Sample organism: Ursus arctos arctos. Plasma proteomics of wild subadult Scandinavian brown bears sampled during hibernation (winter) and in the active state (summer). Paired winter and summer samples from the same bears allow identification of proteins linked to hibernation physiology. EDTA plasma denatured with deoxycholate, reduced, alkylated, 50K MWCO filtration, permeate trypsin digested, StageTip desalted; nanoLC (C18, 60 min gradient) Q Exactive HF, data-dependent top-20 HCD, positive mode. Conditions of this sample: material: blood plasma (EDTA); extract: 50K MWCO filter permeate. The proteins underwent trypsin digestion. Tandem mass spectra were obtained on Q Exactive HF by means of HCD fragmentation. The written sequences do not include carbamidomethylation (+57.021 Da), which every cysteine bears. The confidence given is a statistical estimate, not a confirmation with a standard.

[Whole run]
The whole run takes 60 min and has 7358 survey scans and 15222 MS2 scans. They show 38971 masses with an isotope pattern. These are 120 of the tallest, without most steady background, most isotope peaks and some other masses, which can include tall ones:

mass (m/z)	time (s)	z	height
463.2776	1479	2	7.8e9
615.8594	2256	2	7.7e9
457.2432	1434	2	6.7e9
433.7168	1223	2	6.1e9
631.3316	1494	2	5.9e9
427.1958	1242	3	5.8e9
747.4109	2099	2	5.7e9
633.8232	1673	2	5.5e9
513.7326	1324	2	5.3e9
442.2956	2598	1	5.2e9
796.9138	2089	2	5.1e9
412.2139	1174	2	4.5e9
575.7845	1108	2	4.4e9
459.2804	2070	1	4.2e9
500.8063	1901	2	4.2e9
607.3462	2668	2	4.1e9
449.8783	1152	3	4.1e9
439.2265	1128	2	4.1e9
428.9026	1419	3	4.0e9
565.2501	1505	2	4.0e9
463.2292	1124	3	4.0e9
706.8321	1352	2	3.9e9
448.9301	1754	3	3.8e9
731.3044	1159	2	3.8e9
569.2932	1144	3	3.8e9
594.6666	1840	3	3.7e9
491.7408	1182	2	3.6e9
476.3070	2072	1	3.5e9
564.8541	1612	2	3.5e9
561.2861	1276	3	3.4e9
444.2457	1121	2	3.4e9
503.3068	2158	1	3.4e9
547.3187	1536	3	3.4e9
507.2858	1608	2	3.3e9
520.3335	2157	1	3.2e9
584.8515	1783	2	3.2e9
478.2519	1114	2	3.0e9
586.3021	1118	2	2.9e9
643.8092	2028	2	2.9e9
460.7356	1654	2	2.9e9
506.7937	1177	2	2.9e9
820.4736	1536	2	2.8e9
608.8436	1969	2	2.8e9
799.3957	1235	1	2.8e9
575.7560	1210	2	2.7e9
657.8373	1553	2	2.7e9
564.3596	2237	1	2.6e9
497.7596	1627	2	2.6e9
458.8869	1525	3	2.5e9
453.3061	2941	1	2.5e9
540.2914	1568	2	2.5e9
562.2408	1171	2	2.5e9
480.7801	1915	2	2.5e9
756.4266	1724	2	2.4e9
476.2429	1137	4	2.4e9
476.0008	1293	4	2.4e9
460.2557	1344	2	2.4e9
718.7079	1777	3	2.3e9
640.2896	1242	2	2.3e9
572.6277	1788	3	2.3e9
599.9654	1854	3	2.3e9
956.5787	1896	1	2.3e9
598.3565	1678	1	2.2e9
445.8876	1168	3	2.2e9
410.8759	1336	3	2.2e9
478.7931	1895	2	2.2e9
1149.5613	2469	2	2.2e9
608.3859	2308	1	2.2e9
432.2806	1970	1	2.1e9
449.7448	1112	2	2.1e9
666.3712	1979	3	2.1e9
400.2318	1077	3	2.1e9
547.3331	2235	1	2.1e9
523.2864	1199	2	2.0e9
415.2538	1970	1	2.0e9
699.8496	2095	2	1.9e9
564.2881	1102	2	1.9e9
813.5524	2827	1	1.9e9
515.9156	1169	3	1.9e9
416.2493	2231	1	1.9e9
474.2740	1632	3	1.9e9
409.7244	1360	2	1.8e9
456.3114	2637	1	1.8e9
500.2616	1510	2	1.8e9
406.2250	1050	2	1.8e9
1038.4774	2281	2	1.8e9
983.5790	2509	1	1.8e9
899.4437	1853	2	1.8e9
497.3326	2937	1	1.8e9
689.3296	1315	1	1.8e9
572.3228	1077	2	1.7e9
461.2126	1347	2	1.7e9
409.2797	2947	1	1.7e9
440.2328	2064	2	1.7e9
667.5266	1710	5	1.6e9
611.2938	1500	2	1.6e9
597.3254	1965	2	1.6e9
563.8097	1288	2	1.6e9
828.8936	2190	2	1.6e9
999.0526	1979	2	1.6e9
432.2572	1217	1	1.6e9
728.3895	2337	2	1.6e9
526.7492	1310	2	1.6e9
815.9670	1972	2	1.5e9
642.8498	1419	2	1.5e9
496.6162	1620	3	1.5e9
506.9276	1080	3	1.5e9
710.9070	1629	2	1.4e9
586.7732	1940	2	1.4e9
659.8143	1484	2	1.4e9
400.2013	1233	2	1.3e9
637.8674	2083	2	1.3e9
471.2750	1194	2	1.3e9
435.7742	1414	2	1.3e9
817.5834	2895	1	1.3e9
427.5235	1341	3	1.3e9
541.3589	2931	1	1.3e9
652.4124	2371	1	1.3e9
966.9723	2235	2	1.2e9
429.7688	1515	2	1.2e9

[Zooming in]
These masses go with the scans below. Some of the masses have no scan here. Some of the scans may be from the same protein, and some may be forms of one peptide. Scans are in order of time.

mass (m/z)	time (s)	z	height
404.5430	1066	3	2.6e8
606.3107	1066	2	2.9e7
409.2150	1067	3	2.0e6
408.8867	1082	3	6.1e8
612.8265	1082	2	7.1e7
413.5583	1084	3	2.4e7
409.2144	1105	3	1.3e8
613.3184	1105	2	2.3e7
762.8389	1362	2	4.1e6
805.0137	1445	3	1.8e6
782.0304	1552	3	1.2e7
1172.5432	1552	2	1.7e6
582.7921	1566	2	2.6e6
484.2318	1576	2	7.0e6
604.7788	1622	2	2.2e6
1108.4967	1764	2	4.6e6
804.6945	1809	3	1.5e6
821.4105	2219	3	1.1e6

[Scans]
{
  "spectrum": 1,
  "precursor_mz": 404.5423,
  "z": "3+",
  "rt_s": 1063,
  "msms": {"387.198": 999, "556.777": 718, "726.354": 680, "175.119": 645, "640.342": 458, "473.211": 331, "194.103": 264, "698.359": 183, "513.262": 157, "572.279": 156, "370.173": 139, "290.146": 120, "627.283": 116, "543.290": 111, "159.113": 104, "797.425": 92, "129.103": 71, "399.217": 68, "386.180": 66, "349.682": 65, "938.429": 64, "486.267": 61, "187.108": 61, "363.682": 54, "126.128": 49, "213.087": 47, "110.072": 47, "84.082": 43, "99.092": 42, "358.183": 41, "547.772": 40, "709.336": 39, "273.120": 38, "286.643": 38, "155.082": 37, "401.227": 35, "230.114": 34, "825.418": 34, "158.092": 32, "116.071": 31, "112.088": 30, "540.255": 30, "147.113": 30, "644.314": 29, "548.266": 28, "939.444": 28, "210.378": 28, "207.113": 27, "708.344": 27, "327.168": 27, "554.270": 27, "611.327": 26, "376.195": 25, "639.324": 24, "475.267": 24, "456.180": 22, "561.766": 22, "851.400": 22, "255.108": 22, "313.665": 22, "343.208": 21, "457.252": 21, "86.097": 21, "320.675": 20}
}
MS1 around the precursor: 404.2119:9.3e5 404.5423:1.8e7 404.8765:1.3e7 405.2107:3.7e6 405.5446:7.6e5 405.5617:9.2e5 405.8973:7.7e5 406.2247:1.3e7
Putative IDs:
1) VSNRDPGVPDR: 0.99
Protein: Ig-like domain-containing protein (A0A452TS12, Ursus maritimus)
Peaks accounted for: {"112.088": "imm. R-NH3", "155.082": "PG internal", "158.092": "y1-NH3", "159.113": "a2", "175.119": "y1", "187.108": "b2", "194.103": "y3++", "213.087": "DP internal", "273.120": "y2-NH3", "286.643": "b5++", "290.146": "y2", "320.675": "y6++", "358.183": "SNR internal", "363.682": "b7++", "370.173": "y3-NH3", "386.180": "NRD internal", "387.198": "y3", "457.252": "b4", "473.211": "SNRD internal", "486.267": "y4", "513.262": "y9++", "543.290": "y5", "547.772": "y10-H2O++", "548.266": "y10-NH3++", "554.270": "b5-H2O", "556.777": "y10++", "572.279": "b5", "640.342": "y6", "698.359": "a7", "708.344": "b7-H2O", "726.354": "b7", "797.425": "a8", "825.418": "b8"}

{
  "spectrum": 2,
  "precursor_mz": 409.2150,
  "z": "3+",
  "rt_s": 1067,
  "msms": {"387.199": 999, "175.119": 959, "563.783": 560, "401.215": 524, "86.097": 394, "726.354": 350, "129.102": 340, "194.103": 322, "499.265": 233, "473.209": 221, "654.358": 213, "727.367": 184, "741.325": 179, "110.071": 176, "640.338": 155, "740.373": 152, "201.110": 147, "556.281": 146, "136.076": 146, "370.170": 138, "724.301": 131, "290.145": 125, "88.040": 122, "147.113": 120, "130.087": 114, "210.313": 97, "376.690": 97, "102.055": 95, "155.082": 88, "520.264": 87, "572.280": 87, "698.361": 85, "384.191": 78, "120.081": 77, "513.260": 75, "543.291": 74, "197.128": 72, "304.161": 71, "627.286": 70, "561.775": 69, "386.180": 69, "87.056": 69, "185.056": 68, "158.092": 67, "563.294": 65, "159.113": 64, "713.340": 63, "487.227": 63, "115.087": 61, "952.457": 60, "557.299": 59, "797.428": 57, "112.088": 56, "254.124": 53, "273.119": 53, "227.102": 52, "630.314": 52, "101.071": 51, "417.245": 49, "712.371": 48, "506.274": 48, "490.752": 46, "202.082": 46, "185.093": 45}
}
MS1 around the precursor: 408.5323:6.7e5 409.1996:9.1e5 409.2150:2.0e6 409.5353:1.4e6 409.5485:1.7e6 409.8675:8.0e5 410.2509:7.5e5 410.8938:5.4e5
Putative IDs: no confident match

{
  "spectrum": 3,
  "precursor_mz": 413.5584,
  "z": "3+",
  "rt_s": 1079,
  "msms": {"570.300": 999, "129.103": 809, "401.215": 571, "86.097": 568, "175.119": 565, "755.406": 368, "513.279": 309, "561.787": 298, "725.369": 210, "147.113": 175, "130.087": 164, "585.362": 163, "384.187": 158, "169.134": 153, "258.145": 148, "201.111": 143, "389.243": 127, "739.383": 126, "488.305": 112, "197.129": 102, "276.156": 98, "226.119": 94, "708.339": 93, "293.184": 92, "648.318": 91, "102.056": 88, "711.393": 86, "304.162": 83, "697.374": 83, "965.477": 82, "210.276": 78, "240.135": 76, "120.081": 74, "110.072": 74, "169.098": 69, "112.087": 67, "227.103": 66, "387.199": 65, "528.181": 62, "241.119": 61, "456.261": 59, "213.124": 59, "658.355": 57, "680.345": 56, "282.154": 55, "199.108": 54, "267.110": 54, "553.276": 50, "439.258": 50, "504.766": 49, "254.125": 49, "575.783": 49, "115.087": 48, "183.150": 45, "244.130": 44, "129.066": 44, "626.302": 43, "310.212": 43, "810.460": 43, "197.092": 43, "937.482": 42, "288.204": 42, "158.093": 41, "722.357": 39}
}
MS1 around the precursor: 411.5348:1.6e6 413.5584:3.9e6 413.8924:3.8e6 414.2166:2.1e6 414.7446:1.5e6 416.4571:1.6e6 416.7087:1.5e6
Putative IDs: no confident match

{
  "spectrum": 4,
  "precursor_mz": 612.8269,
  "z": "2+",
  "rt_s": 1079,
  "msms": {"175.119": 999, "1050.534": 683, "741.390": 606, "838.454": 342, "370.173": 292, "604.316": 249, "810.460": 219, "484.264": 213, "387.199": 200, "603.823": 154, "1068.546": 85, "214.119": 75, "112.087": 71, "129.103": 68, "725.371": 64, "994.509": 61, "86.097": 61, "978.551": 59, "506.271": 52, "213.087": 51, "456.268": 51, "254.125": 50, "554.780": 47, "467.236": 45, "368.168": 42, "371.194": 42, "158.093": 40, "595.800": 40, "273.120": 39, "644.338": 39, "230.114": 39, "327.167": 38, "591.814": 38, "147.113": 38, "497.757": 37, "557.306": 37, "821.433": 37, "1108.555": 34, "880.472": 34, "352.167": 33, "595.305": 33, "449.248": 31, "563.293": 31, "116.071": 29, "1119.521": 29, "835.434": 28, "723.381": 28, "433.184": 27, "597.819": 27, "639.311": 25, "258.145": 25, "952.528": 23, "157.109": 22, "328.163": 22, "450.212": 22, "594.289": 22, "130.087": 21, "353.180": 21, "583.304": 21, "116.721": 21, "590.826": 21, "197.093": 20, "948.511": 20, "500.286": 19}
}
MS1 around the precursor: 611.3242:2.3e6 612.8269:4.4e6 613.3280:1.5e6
Putative IDs:
1) VNNRPSGIPDR: 0.99
Protein: Ig-like domain-containing protein (A0A452QM74, Ursus americanus)
Peaks accounted for: {"86.097": "imm. L/I", "112.087": "imm. R-NH3", "157.109": "y1-H2O", "158.093": "y1-NH3", "175.119": "y1", "197.093": "b2-NH3", "213.087": "PD internal", "214.119": "b2", "258.145": "SGI internal", "273.120": "y2-NH3", "328.163": "b3", "370.173": "y3-NH3", "387.199": "y3", "449.248": "y8++", "456.268": "a4", "467.236": "b4-NH3", "484.264": "b4", "497.757": "y9-NH3++", "500.286": "y4", "506.271": "y9++", "554.780": "y10-NH3++", "557.306": "y5", "563.293": "y10++", "603.823": "p-H2O++", "604.316": "p-NH3++", "644.338": "y6", "723.381": "y7-H2O", "725.371": "b7", "741.390": "y7", "810.460": "a8", "821.433": "b8-NH3", "838.454": "b8", "880.472": "y8-NH3", "994.509": "y9-NH3", "1050.534": "b10", "1108.555": "y10-NH3"}

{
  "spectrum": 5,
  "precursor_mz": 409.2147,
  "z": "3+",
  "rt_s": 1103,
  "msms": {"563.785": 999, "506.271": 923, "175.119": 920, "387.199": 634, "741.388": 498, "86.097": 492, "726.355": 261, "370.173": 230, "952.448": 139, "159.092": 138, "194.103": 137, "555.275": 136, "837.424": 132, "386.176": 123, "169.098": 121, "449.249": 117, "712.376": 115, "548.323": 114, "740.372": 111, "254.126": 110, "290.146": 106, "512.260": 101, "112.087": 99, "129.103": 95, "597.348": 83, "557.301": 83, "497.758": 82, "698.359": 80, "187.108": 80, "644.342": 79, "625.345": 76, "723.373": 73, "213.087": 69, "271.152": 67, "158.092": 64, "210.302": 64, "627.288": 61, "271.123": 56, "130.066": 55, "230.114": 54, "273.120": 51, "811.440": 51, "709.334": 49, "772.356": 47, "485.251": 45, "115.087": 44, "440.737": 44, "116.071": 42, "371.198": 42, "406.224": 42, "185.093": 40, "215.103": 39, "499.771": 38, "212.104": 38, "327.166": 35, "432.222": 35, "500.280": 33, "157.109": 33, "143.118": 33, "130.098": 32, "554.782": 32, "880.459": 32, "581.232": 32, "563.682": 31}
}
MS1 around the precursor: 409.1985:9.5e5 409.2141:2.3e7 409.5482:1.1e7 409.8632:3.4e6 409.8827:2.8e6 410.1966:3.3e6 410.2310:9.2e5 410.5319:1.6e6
Against scan 4, the neutral mass is about 0.98 Da heavier. Recurring here: scan 4's y1, y3, y4, y5, y6, y7, y8++ and y9++. Shifted by that mass, divided by the ion's charge: scan 4's b2 to 215.103, b4 to 485.251, b7 to 726.355, y10++ to 563.785.
Putative IDs:
1) VN[Deamidated]NRPSGIPDR: 0.99
Protein: Ig-like domain-containing protein (A0A452QM74, Ursus americanus)
Peaks accounted for: {"86.097": "imm. L/I", "112.087": "imm. R-NH3", "157.109": "y1-H2O", "158.092": "y1-NH3", "175.119": "y1", "185.093": "PS internal", "187.108": "a2", "194.103": "y3++", "213.087": "PD internal", "215.103": "b2", "271.152": "NR internal", "273.120": "y2-NH3", "290.146": "y2", "370.173": "y3-NH3", "371.198": "y7++", "386.176": "N[Deamidated]NR internal", "387.199": "y3", "440.737": "y8-NH3++", "449.249": "y8++", "485.251": "b4", "497.758": "y9-NH3++", "500.280": "y4", "506.271": "y9++", "554.782": "y10-H2O++", "555.275": "y10-NH3++", "557.301": "y5", "563.785": "y10++", "644.342": "y6", "698.359": "a7", "709.334": "b7-NH3", "723.373": "y7-H2O", "726.355": "b7", "741.388": "y7", "880.459": "y8-NH3"}

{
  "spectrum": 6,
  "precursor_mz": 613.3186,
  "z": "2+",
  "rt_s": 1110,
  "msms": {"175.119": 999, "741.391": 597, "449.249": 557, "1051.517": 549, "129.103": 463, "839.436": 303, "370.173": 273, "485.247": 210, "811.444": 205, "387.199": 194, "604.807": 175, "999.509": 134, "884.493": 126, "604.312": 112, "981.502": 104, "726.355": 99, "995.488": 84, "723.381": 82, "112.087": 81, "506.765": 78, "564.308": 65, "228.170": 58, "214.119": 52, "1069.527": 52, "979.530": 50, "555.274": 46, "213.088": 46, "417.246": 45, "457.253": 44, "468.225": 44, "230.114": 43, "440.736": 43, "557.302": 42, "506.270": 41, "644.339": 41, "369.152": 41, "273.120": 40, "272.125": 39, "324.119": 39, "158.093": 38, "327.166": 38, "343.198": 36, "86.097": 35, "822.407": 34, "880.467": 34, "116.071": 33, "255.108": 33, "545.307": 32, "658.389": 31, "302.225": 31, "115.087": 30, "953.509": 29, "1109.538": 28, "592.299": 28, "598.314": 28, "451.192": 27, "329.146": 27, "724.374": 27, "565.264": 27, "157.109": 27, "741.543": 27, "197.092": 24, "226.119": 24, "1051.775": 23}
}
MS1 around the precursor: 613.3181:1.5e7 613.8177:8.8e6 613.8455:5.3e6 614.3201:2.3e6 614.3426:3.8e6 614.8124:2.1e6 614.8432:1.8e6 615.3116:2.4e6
Same neutral mass as scan 5, at another charge and at about the same time. A modification may sit on another residue here, which would move the fragments between the two sites. Recurring here: that scan's b4, b7, y1, y3, y5, y6, y7 and y8++.
Putative IDs:
1) VNN[Deamidated]RPSGIPDR: 0.99
Protein: Ig-like domain-containing protein (A0A452QM74, Ursus americanus)
Peaks accounted for: {"86.097": "imm. L/I", "112.087": "imm. R-NH3", "157.109": "y1-H2O", "158.093": "y1-NH3", "175.119": "y1", "197.092": "b2-NH3", "213.088": "PD internal", "214.119": "b2", "273.120": "y2-NH3", "329.146": "b3", "370.173": "y3-NH3", "387.199": "y3", "440.736": "y8-NH3++", "449.249": "y8++", "457.253": "a4", "468.225": "b4-NH3", "485.247": "b4", "506.765": "y9++", "555.274": "y10-NH3++", "557.302": "y5", "604.312": "p-H2O++", "604.807": "p-NH3++", "644.339": "y6", "723.381": "y7-H2O", "726.355": "b7", "741.391": "y7", "811.444": "a8", "822.407": "b8-NH3", "839.436": "b8", "880.467": "y8-NH3", "995.488": "y9-NH3", "1051.517": "b10", "1109.538": "y10-NH3"}

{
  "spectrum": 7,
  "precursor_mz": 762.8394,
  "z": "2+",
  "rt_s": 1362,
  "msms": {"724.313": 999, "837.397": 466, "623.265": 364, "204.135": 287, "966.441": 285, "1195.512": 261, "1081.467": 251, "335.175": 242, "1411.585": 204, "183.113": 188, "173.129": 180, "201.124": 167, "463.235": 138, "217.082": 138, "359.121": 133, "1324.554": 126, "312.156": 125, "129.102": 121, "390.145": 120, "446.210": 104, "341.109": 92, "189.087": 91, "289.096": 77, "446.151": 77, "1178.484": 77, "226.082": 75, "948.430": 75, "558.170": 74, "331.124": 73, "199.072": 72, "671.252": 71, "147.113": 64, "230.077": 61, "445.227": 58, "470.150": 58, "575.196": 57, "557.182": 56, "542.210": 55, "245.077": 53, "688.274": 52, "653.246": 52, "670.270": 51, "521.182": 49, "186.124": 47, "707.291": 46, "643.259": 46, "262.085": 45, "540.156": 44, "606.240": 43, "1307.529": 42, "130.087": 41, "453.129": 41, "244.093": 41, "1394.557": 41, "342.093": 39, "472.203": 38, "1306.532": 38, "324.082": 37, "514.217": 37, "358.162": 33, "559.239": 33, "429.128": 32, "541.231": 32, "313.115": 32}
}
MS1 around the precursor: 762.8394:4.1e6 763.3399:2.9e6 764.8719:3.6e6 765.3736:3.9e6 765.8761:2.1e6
Putative IDs:
1) ISENDEITCQMGK: 0.99
Protein: Complement factor H (CFH, A0A452TEI1, Ursus maritimus)
Peaks accounted for: {"129.102": "y1-H2O", "130.087": "y1-NH3", "147.113": "y1", "173.129": "a2", "183.113": "b2-H2O", "186.124": "y2-H2O", "189.087": "SE-CO internal", "199.072": "SE-H2O internal", "201.124": "b2", "204.135": "y2", "217.082": "SE internal", "226.082": "EN-H2O internal", "230.077": "ND internal", "244.093": "EN internal", "245.077": "DE internal", "262.085": "TC internal", "289.096": "CQ internal", "312.156": "b3-H2O", "313.115": "SEN-H2O internal", "331.124": "SEN internal", "335.175": "y3", "341.109": "END-H2O internal", "358.162": "DEI internal", "359.121": "END internal", "390.145": "TCQ internal", "445.227": "y4-H2O", "446.151": "SEND internal", "446.210": "y4-NH3", "463.235": "y4", "472.203": "NDEI internal", "521.182": "TCQM internal", "542.210": "b5-NH3", "559.239": "b5", "606.240": "y5-NH3", "623.265": "y5", "670.270": "b6-H2O", "671.252": "b6-NH3", "688.274": "b6", "707.291": "y6-NH3", "724.313": "y6", "837.397": "y7", "948.430": "y8-H2O", "966.441": "y8", "1081.467": "y9", "1178.484": "y10-NH3", "1195.512": "y10", "1306.532": "y11-H2O", "1307.529": "y11-NH3", "1324.554": "y11", "1394.557": "y12-NH3", "1411.585": "y12"}

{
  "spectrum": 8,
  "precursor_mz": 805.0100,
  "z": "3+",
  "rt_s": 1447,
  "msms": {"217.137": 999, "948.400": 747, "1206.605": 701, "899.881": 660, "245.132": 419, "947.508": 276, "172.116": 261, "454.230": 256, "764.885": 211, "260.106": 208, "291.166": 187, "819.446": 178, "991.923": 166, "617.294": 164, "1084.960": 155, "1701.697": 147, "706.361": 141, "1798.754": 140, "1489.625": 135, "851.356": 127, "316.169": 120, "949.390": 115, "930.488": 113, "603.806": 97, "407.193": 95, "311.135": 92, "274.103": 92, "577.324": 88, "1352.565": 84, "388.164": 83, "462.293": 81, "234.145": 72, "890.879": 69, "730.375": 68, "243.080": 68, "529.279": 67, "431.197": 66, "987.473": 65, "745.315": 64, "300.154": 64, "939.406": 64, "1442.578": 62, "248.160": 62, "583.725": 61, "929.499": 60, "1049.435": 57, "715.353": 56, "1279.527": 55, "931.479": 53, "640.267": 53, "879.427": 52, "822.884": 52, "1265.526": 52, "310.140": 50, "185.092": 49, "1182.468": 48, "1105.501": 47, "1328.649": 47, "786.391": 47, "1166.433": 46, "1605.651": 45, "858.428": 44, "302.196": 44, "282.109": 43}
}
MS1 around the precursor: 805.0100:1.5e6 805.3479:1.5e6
Putative IDs:
1) MLADSPPPDHSCCSGALYYGSK: 0.90
Protein: Inter-alpha-trypsin inhibitor heavy chain H2 (ITIH2, A0A8M1H2G9, Ursus maritimus)
Peaks accounted for: {"185.092": "SP internal", "217.137": "a2", "234.145": "y2", "245.132": "b2", "274.103": "ADS internal", "291.166": "y3", "300.154": "LAD internal", "310.140": "PPD internal", "316.169": "b3", "407.193": "PPPD internal", "431.197": "b4", "454.230": "y4", "617.294": "y5", "730.375": "y6", "745.315": "y13++", "851.356": "y15++", "858.428": "y8", "890.879": "y16-H2O++", "899.881": "y16++", "939.406": "y17-H2O++", "948.400": "y17++", "991.923": "y18++", "1049.435": "y19++", "1084.960": "y20++", "1105.501": "y10", "1265.526": "y11", "1352.565": "y12", "1489.625": "y13", "1701.697": "y15", "1798.754": "y16"}

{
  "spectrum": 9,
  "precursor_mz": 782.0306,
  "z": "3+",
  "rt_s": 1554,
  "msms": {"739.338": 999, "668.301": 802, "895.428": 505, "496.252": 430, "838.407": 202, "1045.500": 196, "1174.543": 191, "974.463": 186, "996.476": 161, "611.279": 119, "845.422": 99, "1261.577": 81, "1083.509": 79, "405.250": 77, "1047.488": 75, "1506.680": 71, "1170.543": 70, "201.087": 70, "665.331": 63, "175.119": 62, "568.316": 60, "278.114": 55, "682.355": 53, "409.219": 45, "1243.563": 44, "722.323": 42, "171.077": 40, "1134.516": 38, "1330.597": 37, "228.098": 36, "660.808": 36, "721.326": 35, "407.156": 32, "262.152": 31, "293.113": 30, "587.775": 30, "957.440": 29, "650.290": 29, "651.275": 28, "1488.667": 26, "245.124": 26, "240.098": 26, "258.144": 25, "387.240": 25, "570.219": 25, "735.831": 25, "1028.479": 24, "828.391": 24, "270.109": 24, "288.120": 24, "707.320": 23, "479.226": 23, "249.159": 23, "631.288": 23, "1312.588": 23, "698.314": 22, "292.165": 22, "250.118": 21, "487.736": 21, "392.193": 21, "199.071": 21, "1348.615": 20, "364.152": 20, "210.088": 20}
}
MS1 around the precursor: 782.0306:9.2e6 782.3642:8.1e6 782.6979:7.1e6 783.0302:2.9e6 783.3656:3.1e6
Putative IDs:
1) KYIYNYEAESSTGVAGDSFSR: 0.99
Protein: Apolipoprotein B-100 (APOB, A0A8M1F8I6, Ursus maritimus)
Peaks accounted for: {"175.119": "y1", "201.087": "EA internal", "245.124": "y2-NH3", "250.118": "YN-CO internal", "258.144": "TGV internal", "262.152": "y2", "270.109": "AES-H2O internal", "278.114": "YN internal", "288.120": "AES internal", "292.165": "b2", "293.113": "YE internal", "364.152": "YEA internal", "387.240": "b3-H2O", "392.193": "y3-NH3", "405.250": "b3", "407.156": "NYE internal", "409.219": "y3", "479.226": "y4-NH3", "487.736": "b7++", "496.252": "y4", "568.316": "b4", "570.219": "YNYE internal", "587.775": "b9++", "611.279": "y5", "631.288": "b10++", "650.290": "y13++", "651.275": "y6-NH3", "665.331": "b5-NH3", "668.301": "y6", "682.355": "b5", "721.326": "y7-H2O", "739.338": "y7", "828.391": "b6-NH3", "838.407": "y8", "845.422": "b6", "895.428": "y9", "957.440": "b7-NH3", "974.463": "b7", "996.476": "y10", "1028.479": "b8-NH3", "1045.500": "b8", "1083.509": "y11", "1170.543": "y12", "1174.543": "b9", "1243.563": "b10-H2O", "1261.577": "b10", "1330.597": "b11-H2O", "1348.615": "b11", "1488.667": "b13-H2O", "1506.680": "b13"}

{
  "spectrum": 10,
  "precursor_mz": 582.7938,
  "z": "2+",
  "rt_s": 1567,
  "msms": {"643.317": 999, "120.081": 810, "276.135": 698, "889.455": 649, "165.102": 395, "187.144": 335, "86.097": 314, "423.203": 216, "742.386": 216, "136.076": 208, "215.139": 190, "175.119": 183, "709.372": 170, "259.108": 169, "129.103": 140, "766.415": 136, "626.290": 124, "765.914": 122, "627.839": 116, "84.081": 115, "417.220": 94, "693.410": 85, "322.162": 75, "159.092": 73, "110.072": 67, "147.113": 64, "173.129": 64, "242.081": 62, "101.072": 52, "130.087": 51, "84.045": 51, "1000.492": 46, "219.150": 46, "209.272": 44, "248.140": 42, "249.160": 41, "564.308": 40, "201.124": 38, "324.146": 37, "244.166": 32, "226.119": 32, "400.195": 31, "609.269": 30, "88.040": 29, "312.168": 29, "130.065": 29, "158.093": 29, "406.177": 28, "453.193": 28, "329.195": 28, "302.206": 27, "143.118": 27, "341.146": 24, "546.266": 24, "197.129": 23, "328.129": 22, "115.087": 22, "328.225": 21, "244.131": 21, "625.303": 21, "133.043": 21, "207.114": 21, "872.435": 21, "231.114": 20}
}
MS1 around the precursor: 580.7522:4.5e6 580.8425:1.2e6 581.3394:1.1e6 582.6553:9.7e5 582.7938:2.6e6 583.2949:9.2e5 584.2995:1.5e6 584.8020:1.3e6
Putative IDs:
1) FQFVPENQR: 0.99
Protein: Inter-alpha-trypsin inhibitor heavy chain H2 (ITIH2, A0A8M1H2G9, Ursus maritimus)
Peaks accounted for: {"84.045": "imm. E-H2O", "101.072": "imm. Q", "120.081": "imm. F", "158.093": "y1-NH3", "175.119": "y1", "197.129": "VP internal", "248.140": "a2", "259.108": "b2-NH3", "276.135": "b2", "322.162": "y5++", "341.146": "PEN internal", "400.195": "y3-NH3", "406.177": "b3-NH3", "417.220": "y3", "423.203": "b3", "546.266": "y4", "625.303": "y5-H2O", "626.290": "y5-NH3", "643.317": "y5", "742.386": "y6", "872.435": "y7-NH3", "889.455": "y7", "1000.492": "y8-NH3"}

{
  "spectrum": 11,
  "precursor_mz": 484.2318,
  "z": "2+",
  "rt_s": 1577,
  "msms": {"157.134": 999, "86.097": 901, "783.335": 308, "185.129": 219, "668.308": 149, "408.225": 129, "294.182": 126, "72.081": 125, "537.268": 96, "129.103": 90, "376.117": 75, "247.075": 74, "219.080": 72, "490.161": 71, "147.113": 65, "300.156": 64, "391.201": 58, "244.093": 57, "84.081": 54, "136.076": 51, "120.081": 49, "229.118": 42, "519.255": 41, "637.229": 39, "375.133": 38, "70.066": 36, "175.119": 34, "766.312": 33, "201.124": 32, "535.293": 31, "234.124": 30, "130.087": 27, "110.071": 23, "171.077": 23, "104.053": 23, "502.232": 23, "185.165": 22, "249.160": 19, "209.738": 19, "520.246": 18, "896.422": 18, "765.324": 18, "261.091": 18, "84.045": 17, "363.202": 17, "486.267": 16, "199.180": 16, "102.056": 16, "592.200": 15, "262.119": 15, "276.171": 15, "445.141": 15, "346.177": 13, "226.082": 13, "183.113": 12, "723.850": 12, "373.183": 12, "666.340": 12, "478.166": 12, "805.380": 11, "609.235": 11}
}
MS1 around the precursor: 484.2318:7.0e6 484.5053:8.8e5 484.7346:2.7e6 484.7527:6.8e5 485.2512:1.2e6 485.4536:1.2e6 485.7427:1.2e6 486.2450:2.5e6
Putative IDs:
1) ALDMENFK: 0.99
Protein: Inter-alpha-trypsin inhibitor heavy chain H2 (ITIH2, A0A8M1H2G9, Ursus maritimus)
Peaks accounted for: {"84.045": "imm. E-H2O", "84.081": "imm. K-NH3", "86.097": "imm. L/I", "102.056": "imm. E", "104.053": "imm. M", "120.081": "imm. F", "129.103": "y1-H2O", "130.087": "y1-NH3", "147.113": "y1", "157.134": "a2", "185.129": "b2", "201.124": "LD-CO internal", "219.080": "DM-CO internal", "226.082": "EN-H2O internal", "229.118": "LD internal", "234.124": "NF-CO internal", "244.093": "EN internal", "247.075": "DM internal", "261.091": "ME internal", "262.119": "NF internal", "276.171": "y2-H2O", "294.182": "y2", "300.156": "b3", "375.133": "MEN internal", "376.117": "DME internal", "391.201": "y3-NH3", "408.225": "y3", "490.161": "DMEN internal", "519.255": "y4-H2O", "520.246": "y4-NH3", "537.268": "y4", "668.308": "y5", "765.324": "y6-H2O", "766.312": "y6-NH3", "783.335": "y6", "896.422": "y7"}

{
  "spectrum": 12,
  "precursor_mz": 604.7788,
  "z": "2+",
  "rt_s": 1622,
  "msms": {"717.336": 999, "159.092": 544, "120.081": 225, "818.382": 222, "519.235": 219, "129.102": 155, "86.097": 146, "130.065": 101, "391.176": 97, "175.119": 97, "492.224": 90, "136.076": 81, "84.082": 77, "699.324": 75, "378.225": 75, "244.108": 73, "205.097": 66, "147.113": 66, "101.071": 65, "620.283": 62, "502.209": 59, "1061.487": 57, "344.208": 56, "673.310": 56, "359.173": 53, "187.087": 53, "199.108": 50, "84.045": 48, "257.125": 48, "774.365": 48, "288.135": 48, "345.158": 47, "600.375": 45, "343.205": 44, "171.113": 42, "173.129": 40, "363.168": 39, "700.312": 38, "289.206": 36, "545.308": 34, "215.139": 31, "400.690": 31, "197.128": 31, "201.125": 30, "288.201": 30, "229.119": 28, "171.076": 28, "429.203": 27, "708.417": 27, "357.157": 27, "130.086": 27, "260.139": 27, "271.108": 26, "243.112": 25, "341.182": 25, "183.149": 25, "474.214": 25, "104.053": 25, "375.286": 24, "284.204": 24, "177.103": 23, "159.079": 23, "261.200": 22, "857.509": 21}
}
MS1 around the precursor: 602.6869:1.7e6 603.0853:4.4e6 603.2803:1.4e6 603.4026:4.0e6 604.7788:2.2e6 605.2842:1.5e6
Putative IDs:
1) FGWTPTPSCR: 0.99
Protein: Complement factor H (CFH, A0A452TEI1, Ursus maritimus)
Peaks accounted for: {"120.081": "imm. F", "159.092": "imm. W", "171.113": "TP-CO internal", "175.119": "y1", "177.103": "a2", "187.087": "b2-H2O", "199.108": "TP internal", "205.097": "b2", "244.108": "GW internal", "260.139": "WT-CO internal", "288.135": "WT internal", "345.158": "GWT internal", "359.173": "y6++", "391.176": "b3", "400.690": "y7-H2O++", "474.214": "b4-H2O", "492.224": "b4", "502.209": "y4-NH3", "519.235": "y4", "620.283": "y5", "699.324": "y6-H2O", "700.312": "y6-NH3", "717.336": "y6", "818.382": "y7", "1061.487": "y9"}

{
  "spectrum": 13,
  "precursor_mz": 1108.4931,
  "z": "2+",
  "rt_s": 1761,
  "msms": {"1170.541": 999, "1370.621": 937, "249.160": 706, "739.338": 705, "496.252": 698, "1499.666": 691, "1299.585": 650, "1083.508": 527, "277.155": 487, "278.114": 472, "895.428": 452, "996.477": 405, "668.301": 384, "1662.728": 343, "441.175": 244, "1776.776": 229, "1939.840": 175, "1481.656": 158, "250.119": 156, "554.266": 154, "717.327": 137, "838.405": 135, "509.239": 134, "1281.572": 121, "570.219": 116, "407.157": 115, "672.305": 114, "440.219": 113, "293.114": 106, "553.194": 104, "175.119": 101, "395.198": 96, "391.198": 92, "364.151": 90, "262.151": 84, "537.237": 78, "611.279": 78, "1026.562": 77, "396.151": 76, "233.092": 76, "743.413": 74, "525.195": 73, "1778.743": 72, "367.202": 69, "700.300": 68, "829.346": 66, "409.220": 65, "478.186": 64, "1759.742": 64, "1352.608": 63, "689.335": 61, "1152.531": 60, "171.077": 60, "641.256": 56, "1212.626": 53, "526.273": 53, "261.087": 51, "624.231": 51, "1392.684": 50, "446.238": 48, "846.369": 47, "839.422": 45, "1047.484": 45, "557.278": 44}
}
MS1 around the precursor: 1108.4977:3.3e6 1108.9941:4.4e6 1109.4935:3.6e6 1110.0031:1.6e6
Compared with scan 9, the neutral mass is about 128.10 Da lighter. The peaks in common include that scan's y5, y6, y7, y8, y9, y10, y11 and y12. Moved by the same mass: scan 9's b3 to 277.155 (b2 here), b4 to 440.219 (b3 here), b5 to 554.266 (b4 here), b6 to 717.327 (b5 here), b7 to 846.369 (b6 here).
Putative IDs:
1) YIYNYEAESSTGVAGDSFSR: 0.99
Protein: Apolipoprotein B-100 (APOB, A0A8M1F8I6, Ursus maritimus)
Peaks accounted for: {"175.119": "y1", "249.160": "a2", "250.119": "YN-CO internal", "262.151": "y2", "277.155": "b2", "278.114": "YN internal", "293.114": "YE internal", "364.151": "YEA internal", "391.198": "IYN internal", "407.157": "NYE internal", "409.220": "y3", "440.219": "b3", "441.175": "YNY internal", "496.252": "y4", "537.237": "b4-NH3", "554.266": "b4", "570.219": "YNYE internal", "611.279": "y5", "668.301": "y6", "689.335": "a5", "700.300": "b5-NH3", "717.327": "b5", "739.338": "y7", "829.346": "b6-NH3", "838.405": "y8", "846.369": "b6", "895.428": "y9", "996.477": "y10", "1083.508": "y11", "1152.531": "y12-H2O", "1170.541": "y12", "1281.572": "y13-H2O", "1299.585": "y13", "1352.608": "y14-H2O", "1370.621": "y14", "1481.656": "y15-H2O", "1499.666": "y15", "1662.728": "y16", "1759.742": "y17-NH3", "1776.776": "y17", "1939.840": "y18"}

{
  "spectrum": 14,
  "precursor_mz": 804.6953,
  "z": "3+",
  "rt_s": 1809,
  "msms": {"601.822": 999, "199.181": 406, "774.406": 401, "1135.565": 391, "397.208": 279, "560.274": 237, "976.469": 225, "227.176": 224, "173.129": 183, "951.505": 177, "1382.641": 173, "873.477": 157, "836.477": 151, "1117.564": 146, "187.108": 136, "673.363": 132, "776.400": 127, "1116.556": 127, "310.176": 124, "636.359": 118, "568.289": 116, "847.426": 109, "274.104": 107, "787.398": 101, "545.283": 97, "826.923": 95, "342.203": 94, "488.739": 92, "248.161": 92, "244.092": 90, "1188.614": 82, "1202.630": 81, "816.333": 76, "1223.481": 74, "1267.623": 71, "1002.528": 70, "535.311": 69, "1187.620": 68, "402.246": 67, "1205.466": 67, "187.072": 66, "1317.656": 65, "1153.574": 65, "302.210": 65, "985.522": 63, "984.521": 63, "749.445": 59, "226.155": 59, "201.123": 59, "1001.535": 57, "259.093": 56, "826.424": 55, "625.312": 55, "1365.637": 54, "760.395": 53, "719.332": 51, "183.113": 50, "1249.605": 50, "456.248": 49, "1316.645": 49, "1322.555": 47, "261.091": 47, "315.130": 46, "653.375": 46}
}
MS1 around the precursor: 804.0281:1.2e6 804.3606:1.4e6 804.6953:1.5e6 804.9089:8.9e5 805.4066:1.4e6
Putative IDs:
1) SVSGESGETMEEADQVTLYSYK selected as M+2: 0.99
Protein: Inter-alpha-trypsin inhibitor heavy chain H2 (ITIH2, A0A8M1H2G9, Ursus maritimus)
Peaks accounted for: {"187.108": "b2", "274.104": "SGE internal", "310.176": "y2", "315.130": "ADQ internal", "397.208": "y3", "560.274": "y4", "673.363": "y5", "774.406": "y6", "816.333": "b9-H2O", "873.477": "y7", "984.521": "y8-NH3", "985.522": "y8-NH3 M+1", "1001.535": "y8", "1116.556": "y9", "1117.564": "y9 M+1", "1205.466": "b12-H2O", "1223.481": "b12", "1316.645": "y11", "1317.656": "y11 M+1"}

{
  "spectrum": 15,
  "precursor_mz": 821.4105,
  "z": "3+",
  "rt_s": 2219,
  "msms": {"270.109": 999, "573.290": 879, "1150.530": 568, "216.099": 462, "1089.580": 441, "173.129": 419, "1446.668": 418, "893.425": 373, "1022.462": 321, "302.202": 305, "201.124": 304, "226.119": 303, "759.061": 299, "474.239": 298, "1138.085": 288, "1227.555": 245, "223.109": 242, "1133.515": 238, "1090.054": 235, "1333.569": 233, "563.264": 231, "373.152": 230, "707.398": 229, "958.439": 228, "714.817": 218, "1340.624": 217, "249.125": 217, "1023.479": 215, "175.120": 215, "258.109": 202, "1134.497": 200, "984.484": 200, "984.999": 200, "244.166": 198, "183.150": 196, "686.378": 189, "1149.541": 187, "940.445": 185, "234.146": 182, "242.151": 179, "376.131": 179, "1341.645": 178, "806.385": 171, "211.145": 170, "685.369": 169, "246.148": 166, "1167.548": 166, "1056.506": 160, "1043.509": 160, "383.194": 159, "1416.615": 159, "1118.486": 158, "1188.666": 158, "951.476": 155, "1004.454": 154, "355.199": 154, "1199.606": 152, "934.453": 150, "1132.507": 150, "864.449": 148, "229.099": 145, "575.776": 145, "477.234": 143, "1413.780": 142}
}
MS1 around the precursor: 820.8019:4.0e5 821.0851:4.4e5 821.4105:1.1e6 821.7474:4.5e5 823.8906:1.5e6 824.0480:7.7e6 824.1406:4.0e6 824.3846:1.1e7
Putative IDs:
1) WKVDGVIQN[Deamidated]TGIQESVTEQDSK: 0.65
2) WKVDGVIQ[Deamidated]NTGIQESVTEQDSK: 0.10
3) WKVDGVIQNTGIQESVTEQDSK selected as M+1: 0.10
Protein: Ig-like domain-containing protein (A0A452TS12, Ursus maritimus)
Peaks accounted for (top candidate): {"234.146": "y2", "477.234": "y4", "685.369": "b6", "806.385": "y7", "893.425": "y8", "984.484": "b18-H2O++", "984.999": "b18-NH3++", "1004.454": "y9-H2O", "1022.462": "y9", "1132.507": "y10-H2O", "1133.515": "y10-NH3", "1149.541": "b21-H2O++", "1150.530": "y10", "1199.606": "b11"}

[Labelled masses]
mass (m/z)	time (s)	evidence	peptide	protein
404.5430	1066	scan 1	VSNRDPGVPDR	Ig-like domain-containing protein (A0A452TS12)
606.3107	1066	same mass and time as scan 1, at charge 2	VSNRDPGVPDR	Ig-like domain-containing protein (A0A452TS12)
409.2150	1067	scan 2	not assigned	-
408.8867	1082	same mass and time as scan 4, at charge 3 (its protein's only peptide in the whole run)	VNNRPSGIPDR	Ig-like domain-containing protein (A0A452QM74) (rests on one peptide)
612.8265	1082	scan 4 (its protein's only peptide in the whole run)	VNNRPSGIPDR	Ig-like domain-containing protein (A0A452QM74) (rests on one peptide)
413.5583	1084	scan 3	not assigned	-
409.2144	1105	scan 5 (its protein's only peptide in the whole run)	VN[Deamidated]NRPSGIPDR	Ig-like domain-containing protein (A0A452QM74) (rests on one peptide)
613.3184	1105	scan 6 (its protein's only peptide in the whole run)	VNN[Deamidated]RPSGIPDR	Ig-like domain-containing protein (A0A452QM74) (rests on one peptide)
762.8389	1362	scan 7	ISENDEITCQMGK	CFH
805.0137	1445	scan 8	MLADSPPPDHSCCSGALYYGSK	ITIH2
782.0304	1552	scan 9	KYIYNYEAESSTGVAGDSFSR	APOB
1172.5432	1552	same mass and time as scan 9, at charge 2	KYIYNYEAESSTGVAGDSFSR	APOB
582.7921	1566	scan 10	FQFVPENQR	ITIH2
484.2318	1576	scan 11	ALDMENFK	ITIH2
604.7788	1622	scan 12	FGWTPTPSCR	CFH
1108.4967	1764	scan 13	YIYNYEAESSTGVAGDSFSR	APOB
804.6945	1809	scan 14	SVSGESGETMEEADQVTLYSYK selected as M+2	ITIH2
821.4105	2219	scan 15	WKVDGVIQN[Deamidated]TGIQESVTEQDSK (modification uncertain)	Ig-like domain-containing protein (A0A452TS12)

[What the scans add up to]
- Scans 1 and 15: 2 peptides of Ig-like domain-containing protein (A0A452TS12, Ursus maritimus). These scans cover residues 61-71 and 158-179 of its 228 residues.
- Scans 7 and 12: 2 peptides of Complement factor H (CFH, A0A452TEI1, Ursus maritimus). These scans cover residues 250-259 and 905-917 of its 1143 residues.
- Scans 8, 10, 11 and 14: 4 peptides of Inter-alpha-trypsin inhibitor heavy chain H2 (ITIH2, A0A8M1H2G9, Ursus maritimus). These scans cover residues 43-51, 55-76, 159-166 and 639-660 of its 946 residues.
- Scans 9 and 13: 2 peptides of Apolipoprotein B-100 (APOB, A0A8M1F8I6, Ursus maritimus). These scans cover residues 44-64 of its 4441 residues.